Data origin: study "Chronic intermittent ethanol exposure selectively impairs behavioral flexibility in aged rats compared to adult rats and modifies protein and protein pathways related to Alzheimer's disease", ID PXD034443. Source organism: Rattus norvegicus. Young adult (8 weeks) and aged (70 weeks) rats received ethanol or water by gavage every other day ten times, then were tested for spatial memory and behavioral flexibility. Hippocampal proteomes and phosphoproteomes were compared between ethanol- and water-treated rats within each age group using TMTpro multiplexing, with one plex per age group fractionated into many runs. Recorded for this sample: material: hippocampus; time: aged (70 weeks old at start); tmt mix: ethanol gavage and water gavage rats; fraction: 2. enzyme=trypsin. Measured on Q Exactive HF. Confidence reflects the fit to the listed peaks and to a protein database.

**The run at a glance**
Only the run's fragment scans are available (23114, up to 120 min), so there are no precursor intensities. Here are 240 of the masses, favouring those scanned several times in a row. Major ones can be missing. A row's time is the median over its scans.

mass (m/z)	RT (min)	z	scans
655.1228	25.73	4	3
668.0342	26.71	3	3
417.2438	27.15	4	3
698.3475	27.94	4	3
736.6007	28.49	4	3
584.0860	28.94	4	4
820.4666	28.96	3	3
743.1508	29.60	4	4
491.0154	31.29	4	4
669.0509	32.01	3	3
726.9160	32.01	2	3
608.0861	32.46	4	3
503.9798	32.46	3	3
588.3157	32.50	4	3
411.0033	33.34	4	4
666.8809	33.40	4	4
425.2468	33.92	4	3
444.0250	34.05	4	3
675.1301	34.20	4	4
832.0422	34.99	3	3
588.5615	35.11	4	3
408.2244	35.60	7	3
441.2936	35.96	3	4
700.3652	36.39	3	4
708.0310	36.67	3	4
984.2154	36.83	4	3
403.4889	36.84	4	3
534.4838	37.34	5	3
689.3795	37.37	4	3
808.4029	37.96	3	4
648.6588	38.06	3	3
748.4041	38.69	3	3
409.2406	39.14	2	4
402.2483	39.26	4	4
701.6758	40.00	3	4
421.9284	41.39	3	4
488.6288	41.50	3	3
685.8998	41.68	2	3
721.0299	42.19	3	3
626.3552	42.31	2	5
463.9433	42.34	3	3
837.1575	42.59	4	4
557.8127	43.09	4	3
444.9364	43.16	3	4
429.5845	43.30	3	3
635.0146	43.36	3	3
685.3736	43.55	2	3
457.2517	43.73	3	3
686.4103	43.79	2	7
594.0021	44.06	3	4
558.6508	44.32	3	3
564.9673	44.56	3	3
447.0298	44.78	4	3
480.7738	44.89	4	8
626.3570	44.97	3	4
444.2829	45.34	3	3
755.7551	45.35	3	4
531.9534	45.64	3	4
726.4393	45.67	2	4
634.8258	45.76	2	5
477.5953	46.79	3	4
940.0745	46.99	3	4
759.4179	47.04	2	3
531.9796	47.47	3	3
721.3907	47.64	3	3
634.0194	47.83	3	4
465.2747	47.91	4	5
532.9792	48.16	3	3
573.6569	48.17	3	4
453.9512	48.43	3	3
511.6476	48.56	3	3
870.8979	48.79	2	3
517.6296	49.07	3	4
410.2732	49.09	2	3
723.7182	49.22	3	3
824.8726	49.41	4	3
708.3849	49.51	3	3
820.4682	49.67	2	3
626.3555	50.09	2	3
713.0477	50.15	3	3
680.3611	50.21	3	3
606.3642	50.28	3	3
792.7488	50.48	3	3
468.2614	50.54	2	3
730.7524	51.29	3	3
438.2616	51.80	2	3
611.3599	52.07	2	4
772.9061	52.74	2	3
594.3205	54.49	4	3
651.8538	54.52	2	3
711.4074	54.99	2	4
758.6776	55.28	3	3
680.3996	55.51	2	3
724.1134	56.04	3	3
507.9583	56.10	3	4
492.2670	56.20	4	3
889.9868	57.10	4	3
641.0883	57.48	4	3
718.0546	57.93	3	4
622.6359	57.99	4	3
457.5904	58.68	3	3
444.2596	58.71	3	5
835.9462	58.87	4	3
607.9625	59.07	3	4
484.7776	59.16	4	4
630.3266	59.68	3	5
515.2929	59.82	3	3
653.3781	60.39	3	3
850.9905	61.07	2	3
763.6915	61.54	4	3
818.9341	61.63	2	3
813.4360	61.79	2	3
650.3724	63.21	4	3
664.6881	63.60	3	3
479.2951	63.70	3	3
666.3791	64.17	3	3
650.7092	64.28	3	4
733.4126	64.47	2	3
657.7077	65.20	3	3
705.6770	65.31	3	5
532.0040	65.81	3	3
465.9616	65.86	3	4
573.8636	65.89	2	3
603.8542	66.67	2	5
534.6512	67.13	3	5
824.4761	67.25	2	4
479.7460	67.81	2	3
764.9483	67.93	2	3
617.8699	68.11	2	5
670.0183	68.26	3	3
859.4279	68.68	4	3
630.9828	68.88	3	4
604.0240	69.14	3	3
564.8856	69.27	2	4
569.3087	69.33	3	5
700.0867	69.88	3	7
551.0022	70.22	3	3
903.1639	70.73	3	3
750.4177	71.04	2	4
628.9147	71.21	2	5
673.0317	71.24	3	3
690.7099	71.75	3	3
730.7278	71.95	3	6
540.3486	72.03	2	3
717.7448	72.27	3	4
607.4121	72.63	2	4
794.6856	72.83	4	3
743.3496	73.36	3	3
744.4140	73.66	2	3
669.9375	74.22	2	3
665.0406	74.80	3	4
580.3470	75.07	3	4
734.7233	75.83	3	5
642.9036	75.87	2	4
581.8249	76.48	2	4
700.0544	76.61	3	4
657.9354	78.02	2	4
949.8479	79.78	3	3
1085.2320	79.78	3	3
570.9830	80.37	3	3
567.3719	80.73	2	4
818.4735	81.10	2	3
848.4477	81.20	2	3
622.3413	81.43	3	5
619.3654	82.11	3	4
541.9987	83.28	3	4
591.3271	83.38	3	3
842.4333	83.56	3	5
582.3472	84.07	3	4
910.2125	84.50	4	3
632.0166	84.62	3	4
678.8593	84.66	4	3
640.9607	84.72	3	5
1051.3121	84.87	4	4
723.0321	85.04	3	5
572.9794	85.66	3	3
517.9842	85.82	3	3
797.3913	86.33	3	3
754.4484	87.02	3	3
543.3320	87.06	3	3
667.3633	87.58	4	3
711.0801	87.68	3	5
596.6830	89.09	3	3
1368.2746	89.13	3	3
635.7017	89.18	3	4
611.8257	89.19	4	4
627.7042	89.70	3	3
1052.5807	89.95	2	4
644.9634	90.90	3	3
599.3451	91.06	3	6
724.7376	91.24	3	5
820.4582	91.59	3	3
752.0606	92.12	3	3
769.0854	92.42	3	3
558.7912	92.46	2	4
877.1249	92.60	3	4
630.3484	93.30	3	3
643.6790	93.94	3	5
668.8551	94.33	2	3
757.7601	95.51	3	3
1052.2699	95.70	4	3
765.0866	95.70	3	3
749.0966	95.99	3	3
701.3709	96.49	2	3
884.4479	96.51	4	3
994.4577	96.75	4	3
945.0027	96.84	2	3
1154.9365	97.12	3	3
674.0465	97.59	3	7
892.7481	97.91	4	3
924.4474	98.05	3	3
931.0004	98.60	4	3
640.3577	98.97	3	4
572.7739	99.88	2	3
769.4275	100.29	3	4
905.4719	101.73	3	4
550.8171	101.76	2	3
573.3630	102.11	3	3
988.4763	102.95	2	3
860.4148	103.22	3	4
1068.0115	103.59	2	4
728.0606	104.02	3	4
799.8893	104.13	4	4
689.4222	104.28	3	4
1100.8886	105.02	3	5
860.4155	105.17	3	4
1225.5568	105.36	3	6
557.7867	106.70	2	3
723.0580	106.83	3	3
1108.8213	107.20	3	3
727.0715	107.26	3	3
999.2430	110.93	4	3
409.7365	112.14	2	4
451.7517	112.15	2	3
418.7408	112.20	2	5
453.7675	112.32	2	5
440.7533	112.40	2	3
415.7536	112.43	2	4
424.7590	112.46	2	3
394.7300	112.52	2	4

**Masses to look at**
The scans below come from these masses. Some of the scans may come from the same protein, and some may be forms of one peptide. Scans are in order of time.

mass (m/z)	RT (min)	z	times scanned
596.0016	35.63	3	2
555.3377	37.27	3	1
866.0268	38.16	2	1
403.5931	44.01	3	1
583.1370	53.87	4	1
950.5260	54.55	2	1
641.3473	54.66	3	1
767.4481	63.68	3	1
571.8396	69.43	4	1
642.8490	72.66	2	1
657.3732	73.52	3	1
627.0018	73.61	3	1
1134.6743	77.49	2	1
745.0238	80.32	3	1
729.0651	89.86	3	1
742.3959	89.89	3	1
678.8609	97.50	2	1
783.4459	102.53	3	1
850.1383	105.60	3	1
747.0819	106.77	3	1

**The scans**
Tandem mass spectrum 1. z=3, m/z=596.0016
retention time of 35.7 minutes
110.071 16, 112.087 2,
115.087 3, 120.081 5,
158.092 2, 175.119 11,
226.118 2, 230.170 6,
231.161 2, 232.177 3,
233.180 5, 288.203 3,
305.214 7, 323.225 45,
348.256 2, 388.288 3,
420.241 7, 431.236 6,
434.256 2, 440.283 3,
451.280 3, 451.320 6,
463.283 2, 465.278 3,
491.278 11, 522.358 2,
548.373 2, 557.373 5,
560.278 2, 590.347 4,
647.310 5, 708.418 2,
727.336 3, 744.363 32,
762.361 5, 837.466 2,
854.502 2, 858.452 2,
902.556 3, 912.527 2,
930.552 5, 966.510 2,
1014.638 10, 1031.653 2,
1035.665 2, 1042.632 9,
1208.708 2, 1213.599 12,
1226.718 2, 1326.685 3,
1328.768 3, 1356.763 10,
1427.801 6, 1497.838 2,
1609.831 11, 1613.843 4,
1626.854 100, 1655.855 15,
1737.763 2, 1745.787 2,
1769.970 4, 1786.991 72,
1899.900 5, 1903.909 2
Explained peaks: 175.119 (y1), 431.236 (y4), 560.278 (y5), 647.310 (y6), 744.363 (y7), 231.161 (b1++), 465.278 (b6++), 1042.632 (b7), 1226.718 (b9), 1497.838 (b12), 158.092 (y1-NH3), 727.336 (y7-NH3), 557.373 (b2-NH3), 912.527 (b6-NH3), 1208.708 (b9-H2O), 1014.638 (a7), 112.087 (immonium R-NH3), 305.214 (cleaved tag)
Match: [TMTpro]-RLPGNSLPSEAANR
Est. probability: 99%

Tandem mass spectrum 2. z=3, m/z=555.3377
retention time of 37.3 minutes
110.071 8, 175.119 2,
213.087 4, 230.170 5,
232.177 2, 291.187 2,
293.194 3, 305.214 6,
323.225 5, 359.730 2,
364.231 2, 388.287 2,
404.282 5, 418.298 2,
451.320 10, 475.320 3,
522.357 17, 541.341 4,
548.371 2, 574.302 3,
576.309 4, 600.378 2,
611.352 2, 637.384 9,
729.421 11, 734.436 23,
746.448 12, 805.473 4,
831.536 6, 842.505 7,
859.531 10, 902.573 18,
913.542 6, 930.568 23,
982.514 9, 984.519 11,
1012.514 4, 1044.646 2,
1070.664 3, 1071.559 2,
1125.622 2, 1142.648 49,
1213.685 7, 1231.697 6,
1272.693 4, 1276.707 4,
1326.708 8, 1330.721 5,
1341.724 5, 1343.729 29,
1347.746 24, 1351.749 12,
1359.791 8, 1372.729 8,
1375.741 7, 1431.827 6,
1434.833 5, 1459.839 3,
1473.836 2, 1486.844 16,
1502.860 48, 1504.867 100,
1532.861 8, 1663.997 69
Explained peaks: 451.320 (y1), 522.357 (y2), 637.384 (y3), 734.436 (y4), 805.473 (y5), 404.282 (b1), 746.448 (b4), 859.531 (b5), 930.568 (b6), 1142.648 (b8), 1213.685 (b9), 600.378 (b3-NH3), 729.421 (b4-NH3), 842.505 (b5-NH3), 913.542 (b6-NH3), 1125.622 (b8-NH3), 831.536 (a5), 902.573 (a6), 1663.997 (precursor), 305.214 (cleaved tag)
Match: [TMTpro]-VRGELAPDAK[TMTpro]
Est. probability: 99%

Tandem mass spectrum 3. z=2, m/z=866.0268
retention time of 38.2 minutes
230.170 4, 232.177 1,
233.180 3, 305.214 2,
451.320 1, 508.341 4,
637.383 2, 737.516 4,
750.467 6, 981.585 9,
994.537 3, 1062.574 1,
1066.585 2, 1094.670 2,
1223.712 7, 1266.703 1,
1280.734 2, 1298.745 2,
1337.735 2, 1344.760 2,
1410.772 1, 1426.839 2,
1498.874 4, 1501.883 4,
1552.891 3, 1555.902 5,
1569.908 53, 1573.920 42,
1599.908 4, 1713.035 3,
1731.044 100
Explained peaks: 451.320 (y1), 508.341 (y2), 637.383 (y3), 750.467 (y4), 994.537 (y6), 737.516 (b1), 981.585 (b3), 1094.670 (b4), 1223.712 (b5), 1280.734 (b6), 1731.044 (precursor), 305.214 (cleaved tag)
Match: [TMTpro]-K[TMTpro]EDLEGK[TMTpro]
Est. probability: 90%

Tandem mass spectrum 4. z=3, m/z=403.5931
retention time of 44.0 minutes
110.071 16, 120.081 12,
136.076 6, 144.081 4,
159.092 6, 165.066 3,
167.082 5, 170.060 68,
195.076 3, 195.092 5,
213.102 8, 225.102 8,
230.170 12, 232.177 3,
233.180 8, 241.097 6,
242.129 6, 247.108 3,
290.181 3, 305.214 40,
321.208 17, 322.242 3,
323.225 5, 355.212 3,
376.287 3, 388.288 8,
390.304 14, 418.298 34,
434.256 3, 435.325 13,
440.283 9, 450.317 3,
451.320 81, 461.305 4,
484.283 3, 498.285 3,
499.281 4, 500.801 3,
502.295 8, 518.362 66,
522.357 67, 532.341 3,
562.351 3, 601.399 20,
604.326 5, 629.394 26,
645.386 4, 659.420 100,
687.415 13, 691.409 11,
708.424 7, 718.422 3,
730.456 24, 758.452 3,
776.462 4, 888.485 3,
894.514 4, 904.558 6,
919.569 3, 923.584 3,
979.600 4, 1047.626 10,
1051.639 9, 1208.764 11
Explained peaks: -
Match: none found

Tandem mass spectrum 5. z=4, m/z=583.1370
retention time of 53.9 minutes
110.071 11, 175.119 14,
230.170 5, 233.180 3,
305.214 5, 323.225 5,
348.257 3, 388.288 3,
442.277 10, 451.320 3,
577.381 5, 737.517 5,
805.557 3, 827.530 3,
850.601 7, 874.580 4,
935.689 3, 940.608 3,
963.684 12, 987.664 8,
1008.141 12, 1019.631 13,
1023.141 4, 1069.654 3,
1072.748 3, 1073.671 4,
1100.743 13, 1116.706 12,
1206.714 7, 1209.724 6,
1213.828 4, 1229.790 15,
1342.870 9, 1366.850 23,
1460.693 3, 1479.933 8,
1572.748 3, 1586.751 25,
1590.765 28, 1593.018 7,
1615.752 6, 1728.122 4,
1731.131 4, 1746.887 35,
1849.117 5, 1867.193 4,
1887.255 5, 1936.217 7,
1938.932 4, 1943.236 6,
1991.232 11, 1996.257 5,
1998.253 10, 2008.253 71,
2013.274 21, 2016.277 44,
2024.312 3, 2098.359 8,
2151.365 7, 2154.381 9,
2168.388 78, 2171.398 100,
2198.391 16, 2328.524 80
Explained peaks: 175.119 (y1), 442.277 (y4), 874.580 (y5), 987.664 (y6), 1116.706 (y7), 1229.790 (y8), 1366.850 (y9), 1479.933 (y10), 1593.018 (y11), 737.517 (b1), 850.601 (b2), 963.684 (b3), 1100.743 (b4), 1213.828 (b5), 1342.870 (b6), 935.689 (a3), 1072.748 (a4), 110.071 (immonium H), 305.214 (cleaved tag)
Match: [TMTpro]-K[TMTpro]LIHLEIK[TMTpro]PAVR
Est. probability: 99%

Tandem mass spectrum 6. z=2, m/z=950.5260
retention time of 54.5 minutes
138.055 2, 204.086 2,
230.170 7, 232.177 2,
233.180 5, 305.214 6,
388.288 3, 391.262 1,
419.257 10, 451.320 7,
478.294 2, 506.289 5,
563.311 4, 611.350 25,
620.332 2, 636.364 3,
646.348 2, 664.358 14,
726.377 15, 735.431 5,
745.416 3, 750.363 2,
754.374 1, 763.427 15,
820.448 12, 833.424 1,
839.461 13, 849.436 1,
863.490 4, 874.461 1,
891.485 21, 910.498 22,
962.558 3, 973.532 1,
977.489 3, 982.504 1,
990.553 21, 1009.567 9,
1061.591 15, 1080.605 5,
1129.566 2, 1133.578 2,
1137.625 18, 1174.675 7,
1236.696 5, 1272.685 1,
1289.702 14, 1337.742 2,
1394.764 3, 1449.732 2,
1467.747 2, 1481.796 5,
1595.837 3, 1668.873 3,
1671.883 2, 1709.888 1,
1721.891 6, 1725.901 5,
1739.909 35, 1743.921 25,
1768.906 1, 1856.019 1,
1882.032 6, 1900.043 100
Explained peaks: 451.320 (y1), 611.350 (y2), 726.377 (y3), 839.461 (y4), 910.498 (y5), 1009.567 (y6), 1080.605 (y7), 1137.625 (y8), 1236.696 (y9), 1337.742 (y10), 1394.764 (y11), 1481.796 (y12), 419.257 (b1), 506.289 (b2), 563.311 (b3), 664.358 (b4), 763.427 (b5), 820.448 (b6), 891.485 (b7), 990.553 (b8), 1061.591 (b9), 1174.675 (b10), 1289.702 (b11), 1449.732 (b12), 646.348 (b4-H2O), 745.416 (b5-H2O), 874.461 (b7-NH3), 973.532 (b8-NH3), 1272.685 (b11-NH3), 391.262 (a1), 478.294 (a2), 636.364 (a4), 735.431 (a5), 863.490 (a7), 962.558 (a8), 1900.043 (precursor), 305.214 (cleaved tag)
Match: [TMTpro]-NSGTVGAVALDC[Carbamidomethyl]K[TMTpro]
Est. probability: 99%

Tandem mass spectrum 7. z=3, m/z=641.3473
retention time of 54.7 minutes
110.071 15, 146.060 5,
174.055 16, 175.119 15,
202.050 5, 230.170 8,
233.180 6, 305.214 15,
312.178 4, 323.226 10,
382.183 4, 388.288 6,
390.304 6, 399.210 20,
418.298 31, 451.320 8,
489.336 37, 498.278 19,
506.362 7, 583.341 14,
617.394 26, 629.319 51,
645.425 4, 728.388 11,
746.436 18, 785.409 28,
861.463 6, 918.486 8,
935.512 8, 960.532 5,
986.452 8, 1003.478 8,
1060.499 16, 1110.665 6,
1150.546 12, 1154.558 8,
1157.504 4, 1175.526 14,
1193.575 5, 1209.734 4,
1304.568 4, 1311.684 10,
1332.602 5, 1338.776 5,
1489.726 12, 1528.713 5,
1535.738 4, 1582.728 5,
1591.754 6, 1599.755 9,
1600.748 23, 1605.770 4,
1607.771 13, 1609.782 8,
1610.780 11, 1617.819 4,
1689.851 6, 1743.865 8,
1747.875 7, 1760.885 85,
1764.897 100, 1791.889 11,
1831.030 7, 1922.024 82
Explained peaks: -
Match: unidentified

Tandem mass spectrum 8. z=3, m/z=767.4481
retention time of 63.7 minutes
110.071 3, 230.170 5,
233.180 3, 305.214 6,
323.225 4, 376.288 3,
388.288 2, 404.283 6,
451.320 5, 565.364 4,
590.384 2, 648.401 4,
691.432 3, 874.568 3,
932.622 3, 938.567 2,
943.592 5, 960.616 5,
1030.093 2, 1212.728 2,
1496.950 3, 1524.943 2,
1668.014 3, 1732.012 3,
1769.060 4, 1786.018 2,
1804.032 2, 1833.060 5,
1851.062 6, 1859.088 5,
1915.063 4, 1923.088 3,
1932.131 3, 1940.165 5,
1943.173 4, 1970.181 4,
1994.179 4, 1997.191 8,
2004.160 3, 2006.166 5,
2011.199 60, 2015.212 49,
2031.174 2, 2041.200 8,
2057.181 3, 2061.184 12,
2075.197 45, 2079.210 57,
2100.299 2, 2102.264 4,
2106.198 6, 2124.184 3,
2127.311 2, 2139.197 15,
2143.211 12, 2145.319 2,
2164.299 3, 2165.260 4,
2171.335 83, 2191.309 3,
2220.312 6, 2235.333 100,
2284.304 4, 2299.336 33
Explained peaks: 451.320 (y1), 565.364 (y2), 938.567 (y5), 404.283 (b1), 590.384 (b3), 691.432 (b4), 960.616 (b6), 648.401 (y3-CH4SO), 874.568 (y5-CH4SO), 1833.060 (y14-CH4SO), 943.592 (b6-NH3), 1524.943 (b12-CH4SO), 1786.018 (b14-CH4SO), 376.288 (a1), 932.622 (a6), 305.214 (cleaved tag)
Match: [TMTpro]-VSVTIRPGM[Oxidation]TLLM[Oxidation]NK[TMTpro]
Est. probability: 90%

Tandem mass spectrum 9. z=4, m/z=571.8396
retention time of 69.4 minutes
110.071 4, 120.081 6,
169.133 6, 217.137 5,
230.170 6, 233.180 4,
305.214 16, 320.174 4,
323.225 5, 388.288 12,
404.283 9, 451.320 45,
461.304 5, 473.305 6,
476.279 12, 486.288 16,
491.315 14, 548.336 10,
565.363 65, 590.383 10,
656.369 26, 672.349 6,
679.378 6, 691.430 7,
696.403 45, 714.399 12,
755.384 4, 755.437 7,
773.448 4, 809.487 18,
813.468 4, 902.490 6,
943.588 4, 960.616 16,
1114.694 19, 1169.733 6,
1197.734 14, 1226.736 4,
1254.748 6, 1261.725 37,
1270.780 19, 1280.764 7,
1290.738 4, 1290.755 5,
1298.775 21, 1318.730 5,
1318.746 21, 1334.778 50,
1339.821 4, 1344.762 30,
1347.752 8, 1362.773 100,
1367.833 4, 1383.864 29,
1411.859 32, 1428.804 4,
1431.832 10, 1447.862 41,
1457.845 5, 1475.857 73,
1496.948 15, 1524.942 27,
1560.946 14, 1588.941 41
Compared with scan 8, this peptide measures about 15.99 Da lighter. Recurring here: that scan's b1, b3, b4, b6, y1 and y2.
Explained peaks: 451.320 (y1), 565.363 (y2), 696.403 (y3), 809.487 (y4), 404.283 (b1), 491.315 (b2), 590.383 (b3), 691.430 (b4), 960.616 (b6), 1114.694 (b8), 1261.725 (b9), 1362.773 (b10), 1475.857 (b11), 1588.941 (b12), 548.336 (y2-NH3), 679.378 (y3-NH3), 473.305 (b2-H2O), 943.588 (b6-NH3), 1197.734 (b9-CH4SO), 1298.775 (b10-CH4SO), 1344.762 (b10-H2O), 1411.859 (b11-CH4SO), 1457.845 (b11-H2O), 1524.942 (b12-CH4SO), 1334.778 (a10), 1447.862 (a11), 1560.946 (a12), 305.214 (cleaved tag)
Match: [TMTpro]-VSVTIRPGM[Oxidation]TLLMNK[TMTpro]
Est. probability: 98%

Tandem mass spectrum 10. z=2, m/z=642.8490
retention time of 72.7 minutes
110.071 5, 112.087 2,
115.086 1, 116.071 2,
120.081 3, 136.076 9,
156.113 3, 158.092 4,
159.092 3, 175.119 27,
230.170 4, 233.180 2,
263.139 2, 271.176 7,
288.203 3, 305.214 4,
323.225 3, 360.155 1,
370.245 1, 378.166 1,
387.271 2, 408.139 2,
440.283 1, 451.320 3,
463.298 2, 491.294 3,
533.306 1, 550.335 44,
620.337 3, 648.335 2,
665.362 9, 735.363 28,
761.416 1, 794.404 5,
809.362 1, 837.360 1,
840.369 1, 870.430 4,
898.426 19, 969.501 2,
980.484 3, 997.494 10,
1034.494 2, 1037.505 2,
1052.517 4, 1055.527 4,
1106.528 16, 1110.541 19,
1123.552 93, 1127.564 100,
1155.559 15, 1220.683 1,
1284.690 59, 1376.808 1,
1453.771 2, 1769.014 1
Explained peaks: 175.119 (y1), 288.203 (y2), 387.271 (y3), 550.335 (y4), 665.362 (y5), 794.404 (y6), 491.294 (b1), 620.337 (b2), 735.363 (b3), 898.426 (b4), 997.494 (b5), 158.092 (y1-NH3), 271.176 (y2-NH3), 370.245 (y3-NH3), 533.306 (y4-NH3), 648.335 (y5-NH3), 463.298 (a1), 870.430 (a4), 969.501 (a5), 1284.690 (precursor), 378.166 (int. DYV), 408.139 (int. EDY), 112.087 (immonium R-NH3), 136.076 (immonium Y), 159.092 (immonium W), 305.214 (cleaved tag)
Match: [TMTpro]-WEDYVLR
Est. probability: 99%

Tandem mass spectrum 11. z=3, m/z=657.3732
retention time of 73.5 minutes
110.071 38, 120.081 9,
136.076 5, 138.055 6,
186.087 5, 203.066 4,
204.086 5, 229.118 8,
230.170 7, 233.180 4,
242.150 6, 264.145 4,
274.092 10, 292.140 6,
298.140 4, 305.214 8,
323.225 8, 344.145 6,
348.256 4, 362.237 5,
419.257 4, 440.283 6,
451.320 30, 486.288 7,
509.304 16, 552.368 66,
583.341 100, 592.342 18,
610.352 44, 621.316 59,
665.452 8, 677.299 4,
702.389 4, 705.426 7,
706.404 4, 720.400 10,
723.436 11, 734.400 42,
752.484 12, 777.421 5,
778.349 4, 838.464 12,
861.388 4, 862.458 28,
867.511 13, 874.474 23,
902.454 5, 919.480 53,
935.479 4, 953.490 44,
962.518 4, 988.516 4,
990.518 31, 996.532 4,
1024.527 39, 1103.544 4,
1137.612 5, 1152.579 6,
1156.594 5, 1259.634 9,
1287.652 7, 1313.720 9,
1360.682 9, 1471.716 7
Explained peaks: 451.320 (y1), 552.368 (y2), 665.452 (y3), 752.484 (y4), 867.511 (y5), 419.257 (b1), 621.316 (b3), 734.400 (b4), 862.458 (b5), 919.480 (b6), 990.518 (b7), 610.352 (y9-NH3++), 902.454 (b6-NH3), 1287.652 (b10-H2O), 706.404 (a4), 962.518 (a7), 186.087 (int. QG), 203.066 (int. SD), 229.118 (int. DI), 242.150 (int. IQ), 305.214 (cleaved tag)
Match: [TMTpro]-NSDIQGALDSITK[TMTpro]
Est. probability: 99%

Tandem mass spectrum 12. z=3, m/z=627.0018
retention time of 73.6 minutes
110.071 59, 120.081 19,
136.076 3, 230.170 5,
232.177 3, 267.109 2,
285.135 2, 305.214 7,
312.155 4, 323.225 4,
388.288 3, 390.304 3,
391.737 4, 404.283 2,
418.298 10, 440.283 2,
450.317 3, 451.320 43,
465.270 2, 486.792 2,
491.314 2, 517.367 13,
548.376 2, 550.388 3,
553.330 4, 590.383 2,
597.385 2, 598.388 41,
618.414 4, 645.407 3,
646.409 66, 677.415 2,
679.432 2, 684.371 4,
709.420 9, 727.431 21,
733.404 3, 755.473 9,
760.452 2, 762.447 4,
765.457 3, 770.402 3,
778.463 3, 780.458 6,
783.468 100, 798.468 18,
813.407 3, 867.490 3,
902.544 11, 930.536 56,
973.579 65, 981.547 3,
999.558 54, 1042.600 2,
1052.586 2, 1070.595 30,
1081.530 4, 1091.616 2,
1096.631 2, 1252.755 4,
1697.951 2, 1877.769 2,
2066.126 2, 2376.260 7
Explained peaks: 451.320 (y1), 598.388 (y2), 727.431 (y3), 798.468 (y4), 418.298 (b1), 517.367 (b2), 646.409 (b3), 783.468 (b4), 930.536 (b5), 1081.530 (b6), 709.420 (y3-H2O), 780.458 (y4-H2O), 765.457 (b4-H2O), 390.304 (a1), 618.414 (a3), 755.473 (a4), 902.544 (a5), 267.109 (int. EH), 285.135 (int. HF), 110.071 (immonium H), 120.081 (immonium F), 305.214 (cleaved tag)
Match: [TMTpro]-LVEHFC[Trioxidation]AEFK[TMTpro]
Est. probability: 90%

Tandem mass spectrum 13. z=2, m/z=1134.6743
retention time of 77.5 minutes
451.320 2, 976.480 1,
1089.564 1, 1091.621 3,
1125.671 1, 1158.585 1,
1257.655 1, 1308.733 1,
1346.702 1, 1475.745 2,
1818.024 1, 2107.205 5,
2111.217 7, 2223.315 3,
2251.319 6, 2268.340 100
Explained peaks: 451.320 (y1), 1308.733 (y9), 1818.024 (b14), 1125.671 (precursor-H2O++), 2268.340 (precursor)
Match: [TMTpro]-VSVTIRPGMTLLMNK[TMTpro]
Est. probability: 60%
Runners-up: something unlisted (40%)

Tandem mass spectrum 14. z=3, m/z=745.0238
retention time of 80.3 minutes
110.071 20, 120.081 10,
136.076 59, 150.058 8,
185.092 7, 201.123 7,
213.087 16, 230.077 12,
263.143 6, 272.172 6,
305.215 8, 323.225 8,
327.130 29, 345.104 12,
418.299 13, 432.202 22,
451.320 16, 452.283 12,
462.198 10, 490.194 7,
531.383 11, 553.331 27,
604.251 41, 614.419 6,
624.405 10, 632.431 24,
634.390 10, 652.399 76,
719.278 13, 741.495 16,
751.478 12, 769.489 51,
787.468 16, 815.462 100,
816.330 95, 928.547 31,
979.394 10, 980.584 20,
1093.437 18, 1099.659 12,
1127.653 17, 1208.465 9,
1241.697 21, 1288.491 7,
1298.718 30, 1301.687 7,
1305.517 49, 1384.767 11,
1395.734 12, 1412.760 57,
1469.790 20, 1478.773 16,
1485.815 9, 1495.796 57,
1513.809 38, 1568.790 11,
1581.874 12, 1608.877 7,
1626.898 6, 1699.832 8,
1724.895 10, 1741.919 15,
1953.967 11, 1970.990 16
Explained peaks: 272.172 (y2), 432.202 (y3), 604.251 (y5), 719.278 (y6), 816.330 (y7), 979.394 (y8), 1093.437 (y9), 1208.465 (y10), 1305.517 (y11), 452.283 (b1), 553.331 (b2), 652.399 (b3), 815.462 (b4), 928.547 (b5), 1288.491 (y11-NH3), 634.390 (b3-H2O), 624.405 (a3), 787.468 (a4), 185.092 (int. PD-CO), 201.123 (int. TV), 213.087 (int. PD), 230.077 (int. DN), 327.130 (int. PDN), 490.194 (int. PDNY), 120.081 (immonium F), 136.076 (immonium Y), 305.215 (cleaved tag)
Match: [TMTpro]-FTVYIPDNYPDGDC[Carbamidomethyl]PR
Est. probability: 99%

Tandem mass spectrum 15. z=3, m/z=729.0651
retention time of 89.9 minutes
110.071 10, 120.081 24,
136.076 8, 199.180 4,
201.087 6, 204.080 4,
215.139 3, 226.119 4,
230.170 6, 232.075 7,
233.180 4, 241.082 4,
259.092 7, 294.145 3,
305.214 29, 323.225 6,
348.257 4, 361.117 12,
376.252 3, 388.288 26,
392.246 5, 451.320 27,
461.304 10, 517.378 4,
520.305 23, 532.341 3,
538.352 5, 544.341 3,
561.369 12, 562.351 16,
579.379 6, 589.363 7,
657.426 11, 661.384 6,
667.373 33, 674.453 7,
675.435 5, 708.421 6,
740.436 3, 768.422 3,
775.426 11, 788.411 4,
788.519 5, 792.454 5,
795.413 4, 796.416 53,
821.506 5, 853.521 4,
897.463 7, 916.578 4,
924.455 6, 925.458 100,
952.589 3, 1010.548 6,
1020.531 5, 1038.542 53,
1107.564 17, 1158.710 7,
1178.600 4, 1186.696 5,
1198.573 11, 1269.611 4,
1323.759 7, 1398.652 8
Explained peaks: -
Match: no reliable match

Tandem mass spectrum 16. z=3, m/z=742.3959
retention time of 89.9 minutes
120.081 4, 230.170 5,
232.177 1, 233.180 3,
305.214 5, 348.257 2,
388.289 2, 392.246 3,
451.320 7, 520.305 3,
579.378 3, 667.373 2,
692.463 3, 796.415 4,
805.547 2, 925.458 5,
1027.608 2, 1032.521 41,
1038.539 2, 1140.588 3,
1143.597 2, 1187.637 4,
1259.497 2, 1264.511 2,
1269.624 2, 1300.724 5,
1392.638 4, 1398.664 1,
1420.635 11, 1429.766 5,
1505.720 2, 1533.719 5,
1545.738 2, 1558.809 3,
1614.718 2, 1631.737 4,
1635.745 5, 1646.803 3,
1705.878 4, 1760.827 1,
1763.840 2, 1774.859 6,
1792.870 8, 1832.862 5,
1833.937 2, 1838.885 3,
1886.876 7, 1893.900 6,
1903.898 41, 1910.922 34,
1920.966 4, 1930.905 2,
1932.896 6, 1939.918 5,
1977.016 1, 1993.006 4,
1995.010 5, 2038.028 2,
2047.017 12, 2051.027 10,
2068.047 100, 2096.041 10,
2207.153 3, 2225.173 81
Explained peaks: 451.320 (y1), 579.378 (y2), 692.463 (y3), 805.547 (y4), 1027.608 (y6), 1187.637 (y7), 1300.724 (y8), 1429.766 (y9), 1558.809 (y10), 1705.878 (y11), 1833.937 (y12), 392.246 (b1), 520.305 (b2), 667.373 (b3), 796.415 (b4), 925.458 (b5), 1038.539 (b6), 1420.635 (b9), 1533.719 (b10), 1646.803 (b11), 1774.859 (b12), 1392.638 (a9), 1505.720 (a10), 2225.173 (precursor), 120.081 (immonium F), 305.214 (cleaved tag)
Match: [TMTpro]-SQFEELC[Carbamidomethyl]AELLQK[TMTpro] with a sodium ion in place of a proton (+21.982 Da); the site is not settled
Est. probability: 90%

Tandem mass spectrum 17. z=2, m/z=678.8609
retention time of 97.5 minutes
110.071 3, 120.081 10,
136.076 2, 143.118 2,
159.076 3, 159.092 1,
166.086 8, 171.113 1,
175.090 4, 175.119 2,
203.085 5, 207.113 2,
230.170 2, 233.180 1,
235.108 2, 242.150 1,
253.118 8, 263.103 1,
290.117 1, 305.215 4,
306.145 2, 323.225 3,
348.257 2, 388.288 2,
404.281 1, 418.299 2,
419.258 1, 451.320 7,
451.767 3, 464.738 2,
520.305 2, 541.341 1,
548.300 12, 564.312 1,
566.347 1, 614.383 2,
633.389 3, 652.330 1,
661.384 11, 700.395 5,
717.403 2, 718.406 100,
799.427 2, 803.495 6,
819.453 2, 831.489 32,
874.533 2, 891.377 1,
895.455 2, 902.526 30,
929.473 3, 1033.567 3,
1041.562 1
Explained peaks: 166.086 (y1), 253.118 (y2), 419.258 (b2), 548.300 (b3), 661.384 (b4), 718.406 (b5), 831.489 (b6), 902.526 (b7), 1033.567 (b8), 235.108 (y2-H2O), 306.145 (y3-H2O), 700.395 (b5-H2O), 520.305 (a3), 633.389 (a4), 803.495 (a6), 874.533 (a7), 143.118 (int. LG-CO), 159.076 (int. AS), 171.113 (int. LG), 175.090 (int. AM-CO), 203.085 (int. AM), 242.150 (int. GLA), 290.117 (int. MAS), 120.081 (immonium F), 305.215 (cleaved tag)
Match: [TMTpro]-GGELGLAMASF
Est. probability: 99%

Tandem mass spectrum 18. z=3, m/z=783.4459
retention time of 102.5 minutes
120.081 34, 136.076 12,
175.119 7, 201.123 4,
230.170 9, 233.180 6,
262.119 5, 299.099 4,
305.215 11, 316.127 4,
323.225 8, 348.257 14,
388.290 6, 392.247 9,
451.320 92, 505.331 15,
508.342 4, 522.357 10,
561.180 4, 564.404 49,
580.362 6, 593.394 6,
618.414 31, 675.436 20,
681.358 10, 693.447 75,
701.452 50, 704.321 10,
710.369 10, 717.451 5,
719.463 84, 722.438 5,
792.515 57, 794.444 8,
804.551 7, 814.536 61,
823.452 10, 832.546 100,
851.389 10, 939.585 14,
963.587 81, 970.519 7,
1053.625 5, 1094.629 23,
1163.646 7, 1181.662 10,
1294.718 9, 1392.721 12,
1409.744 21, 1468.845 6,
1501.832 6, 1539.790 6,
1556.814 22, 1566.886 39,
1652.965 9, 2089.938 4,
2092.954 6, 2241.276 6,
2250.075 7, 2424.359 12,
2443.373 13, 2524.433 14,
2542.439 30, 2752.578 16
Explained peaks: 451.320 (y1), 564.404 (y2), 693.447 (y3), 792.515 (y4), 939.585 (y5), 1053.625 (y6), 392.247 (b1), 505.331 (b2), 618.414 (b3), 719.463 (b4), 832.546 (b5), 963.587 (b6), 1094.629 (b7), 1181.662 (b8), 1409.744 (b10), 1556.814 (b11), 675.436 (y3-H2O), 701.452 (b4-H2O), 814.536 (b5-H2O), 1163.646 (b8-H2O), 1392.721 (b10-NH3), 1539.790 (b11-NH3), 804.551 (a5), 262.119 (int. NF), 316.127 (int. SNN), 120.081 (immonium F), 305.215 (cleaved tag)
Match: [TMTpro]-SLLTIMMSNNFVEIK[TMTpro]
Est. probability: 99%

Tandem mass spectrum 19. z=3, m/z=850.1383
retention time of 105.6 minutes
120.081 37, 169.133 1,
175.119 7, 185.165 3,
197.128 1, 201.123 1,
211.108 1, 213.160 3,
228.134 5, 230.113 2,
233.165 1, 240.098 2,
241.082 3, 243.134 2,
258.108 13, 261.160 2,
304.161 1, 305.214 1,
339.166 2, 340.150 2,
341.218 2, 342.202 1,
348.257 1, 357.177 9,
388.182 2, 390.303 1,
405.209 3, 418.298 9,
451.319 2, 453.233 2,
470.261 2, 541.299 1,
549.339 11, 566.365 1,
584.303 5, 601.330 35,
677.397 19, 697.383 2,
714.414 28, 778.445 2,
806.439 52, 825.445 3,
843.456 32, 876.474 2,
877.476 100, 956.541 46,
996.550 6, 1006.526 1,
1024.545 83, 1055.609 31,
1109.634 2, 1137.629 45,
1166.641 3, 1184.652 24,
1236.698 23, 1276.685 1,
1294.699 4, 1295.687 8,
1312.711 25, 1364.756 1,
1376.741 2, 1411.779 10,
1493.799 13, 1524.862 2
Explained peaks: 175.119 (y1), 304.161 (y2), 405.209 (y3), 601.330 (y5), 714.414 (y6), 843.456 (y7), 956.541 (y8), 1055.609 (y9), 1184.652 (y10), 1312.711 (y11), 1411.779 (y12), 1524.862 (y13), 418.298 (b1), 549.339 (b2), 677.397 (b3), 806.439 (b4), 877.476 (b5), 1024.545 (b6), 1137.629 (b7), 1236.698 (b8), 1364.756 (b9), 1493.799 (b10), 388.182 (y3-NH3), 584.303 (y5-NH3), 697.383 (y6-NH3), 825.445 (y7-H2O), 470.261 (y8-NH3++), 1166.641 (y10-H2O), 1294.699 (y11-H2O), 1295.687 (y11-NH3), 1006.526 (b6-H2O), 390.303 (a1), 778.445 (a4), 996.550 (a6), 1109.634 (a7), 169.133 (int. PV-CO), 185.165 (int. LV-CO), 197.128 (int. PV), 201.123 (int. VT), 213.160 (int. LV), 228.134 (int. VQ), 230.113 (int. QE-CO), 233.165 (int. FL-CO), 240.098 (int. QE-H2O), 243.134 (int. IE), 258.108 (int. QE), 261.160 (int. FL), 339.166 (int. VQE-H2O), 341.218 (int. LVQ), 342.202 (int. EVI), 357.177 (int. VQE), 120.081 (immonium F), 305.214 (cleaved tag)
Match: [TMTpro]-IMQEAFLVQEVIELPVTER
Est. probability: 99%

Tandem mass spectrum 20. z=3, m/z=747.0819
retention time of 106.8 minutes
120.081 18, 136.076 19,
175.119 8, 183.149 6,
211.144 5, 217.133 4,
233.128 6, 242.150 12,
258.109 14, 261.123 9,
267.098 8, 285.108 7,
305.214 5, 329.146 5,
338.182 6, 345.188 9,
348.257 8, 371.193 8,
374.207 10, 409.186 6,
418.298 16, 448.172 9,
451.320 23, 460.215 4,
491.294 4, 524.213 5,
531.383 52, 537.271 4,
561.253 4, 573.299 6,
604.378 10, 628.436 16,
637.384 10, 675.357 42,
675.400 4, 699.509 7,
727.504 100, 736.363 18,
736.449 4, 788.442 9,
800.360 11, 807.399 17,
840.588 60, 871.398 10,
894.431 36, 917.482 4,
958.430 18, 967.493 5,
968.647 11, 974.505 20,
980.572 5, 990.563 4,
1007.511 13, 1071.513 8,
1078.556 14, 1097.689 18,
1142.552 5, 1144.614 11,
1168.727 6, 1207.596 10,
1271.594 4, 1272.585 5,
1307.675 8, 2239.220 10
Explained peaks: 175.119 (y1), 409.186 (y3), 524.213 (y4), 800.360 (y6), 871.398 (y7), 958.430 (y8), 1071.513 (y9), 1142.552 (y10), 1271.594 (y11), 418.298 (b1), 531.383 (b2), 628.436 (b3), 727.504 (b4), 840.588 (b5), 968.647 (b6), 1097.689 (b7), 1168.727 (b8), 345.188 (y3-CH4SO), 460.215 (y4-CH4SO), 573.299 (y5-CH4SO), 736.363 (y6-CH4SO), 807.399 (y7-CH4SO), 894.431 (y8-CH4SO), 1007.511 (y9-CH4SO), 1078.556 (y10-CH4SO), 1207.596 (y11-CH4SO), 699.509 (a4), 2239.220 (precursor), 183.149 (int. LP-CO), 211.144 (int. LP), 242.150 (int. LQ), 258.109 (int. QE), 329.146 (int. QEA), 371.193 (int. LQE), 136.076 (immonium Y), 305.214 (cleaved tag)
Match: [TMTpro]-LLPVLQEALSAYLDSM[Oxidation]R
Est. probability: 99%

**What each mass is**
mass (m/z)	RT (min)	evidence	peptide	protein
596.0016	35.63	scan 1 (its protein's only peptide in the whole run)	[TMTpro]-RLPGNSLPSEAANR	Trappc9 (rests on one peptide)
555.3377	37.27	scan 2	[TMTpro]-VRGELAPDAK[TMTpro]	Lgals1
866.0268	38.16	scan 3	[TMTpro]-K[TMTpro]EDLEGK[TMTpro]	Hsph1
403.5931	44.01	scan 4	no label	-
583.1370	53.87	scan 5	[TMTpro]-K[TMTpro]LIHLEIK[TMTpro]PAVR	Map2k2
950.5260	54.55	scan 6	[TMTpro]-NSGTVGAVALDC[Carbamidomethyl]K[TMTpro]	Asrgl1
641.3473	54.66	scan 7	no label	-
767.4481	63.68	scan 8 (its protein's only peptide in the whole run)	[TMTpro]-VSVTIRPGM[Oxidation]TLLM[Oxidation]NK[TMTpro]	Ddt (rests on one peptide)
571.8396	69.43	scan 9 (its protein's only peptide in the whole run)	[TMTpro]-VSVTIRPGM[Oxidation]TLLMNK[TMTpro]	Ddt (rests on one peptide)
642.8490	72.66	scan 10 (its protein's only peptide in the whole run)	[TMTpro]-WEDYVLR	Marchf5 (rests on one peptide)
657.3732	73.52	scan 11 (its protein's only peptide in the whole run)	[TMTpro]-NSDIQGALDSITK[TMTpro]	Lamb1 (rests on one peptide)
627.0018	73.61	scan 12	[TMTpro]-LVEHFC[Trioxidation]AEFK[TMTpro]	Hsph1
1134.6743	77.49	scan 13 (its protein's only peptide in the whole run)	[TMTpro]-VSVTIRPGMTLLMNK[TMTpro] (uncertain)	Ddt, if the peptide is right (rests on one peptide)
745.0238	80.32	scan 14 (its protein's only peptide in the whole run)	[TMTpro]-FTVYIPDNYPDGDC[Carbamidomethyl]PR	Aktip (rests on one peptide)
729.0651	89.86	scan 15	no label	-
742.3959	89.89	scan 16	[TMTpro]-SQFEELC[Carbamidomethyl]AELLQK[TMTpro] with a sodium ion in place of a proton (+21.982 Da); the site is not settled	Hsph1
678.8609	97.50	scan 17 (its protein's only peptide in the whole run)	[TMTpro]-GGELGLAMASF	Acot1 (or a close relative) (rests on one peptide)
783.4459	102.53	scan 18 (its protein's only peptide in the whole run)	[TMTpro]-SLLTIMMSNNFVEIK[TMTpro]	Tapt1 (rests on one peptide)
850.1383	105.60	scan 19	[TMTpro]-IMQEAFLVQEVIELPVTER	Tbc1d10a
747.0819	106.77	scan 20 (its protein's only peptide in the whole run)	[TMTpro]-LLPVLQEALSAYLDSM[Oxidation]R	Prune1 (rests on one peptide)

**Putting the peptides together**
- Scans 3, 12 and 16: 3 peptides of Heat shock protein 105 kDa (Hsph1, Q66HA8). These scans cover residues 240-249, 304-316 and 825-831 of its 858 residues.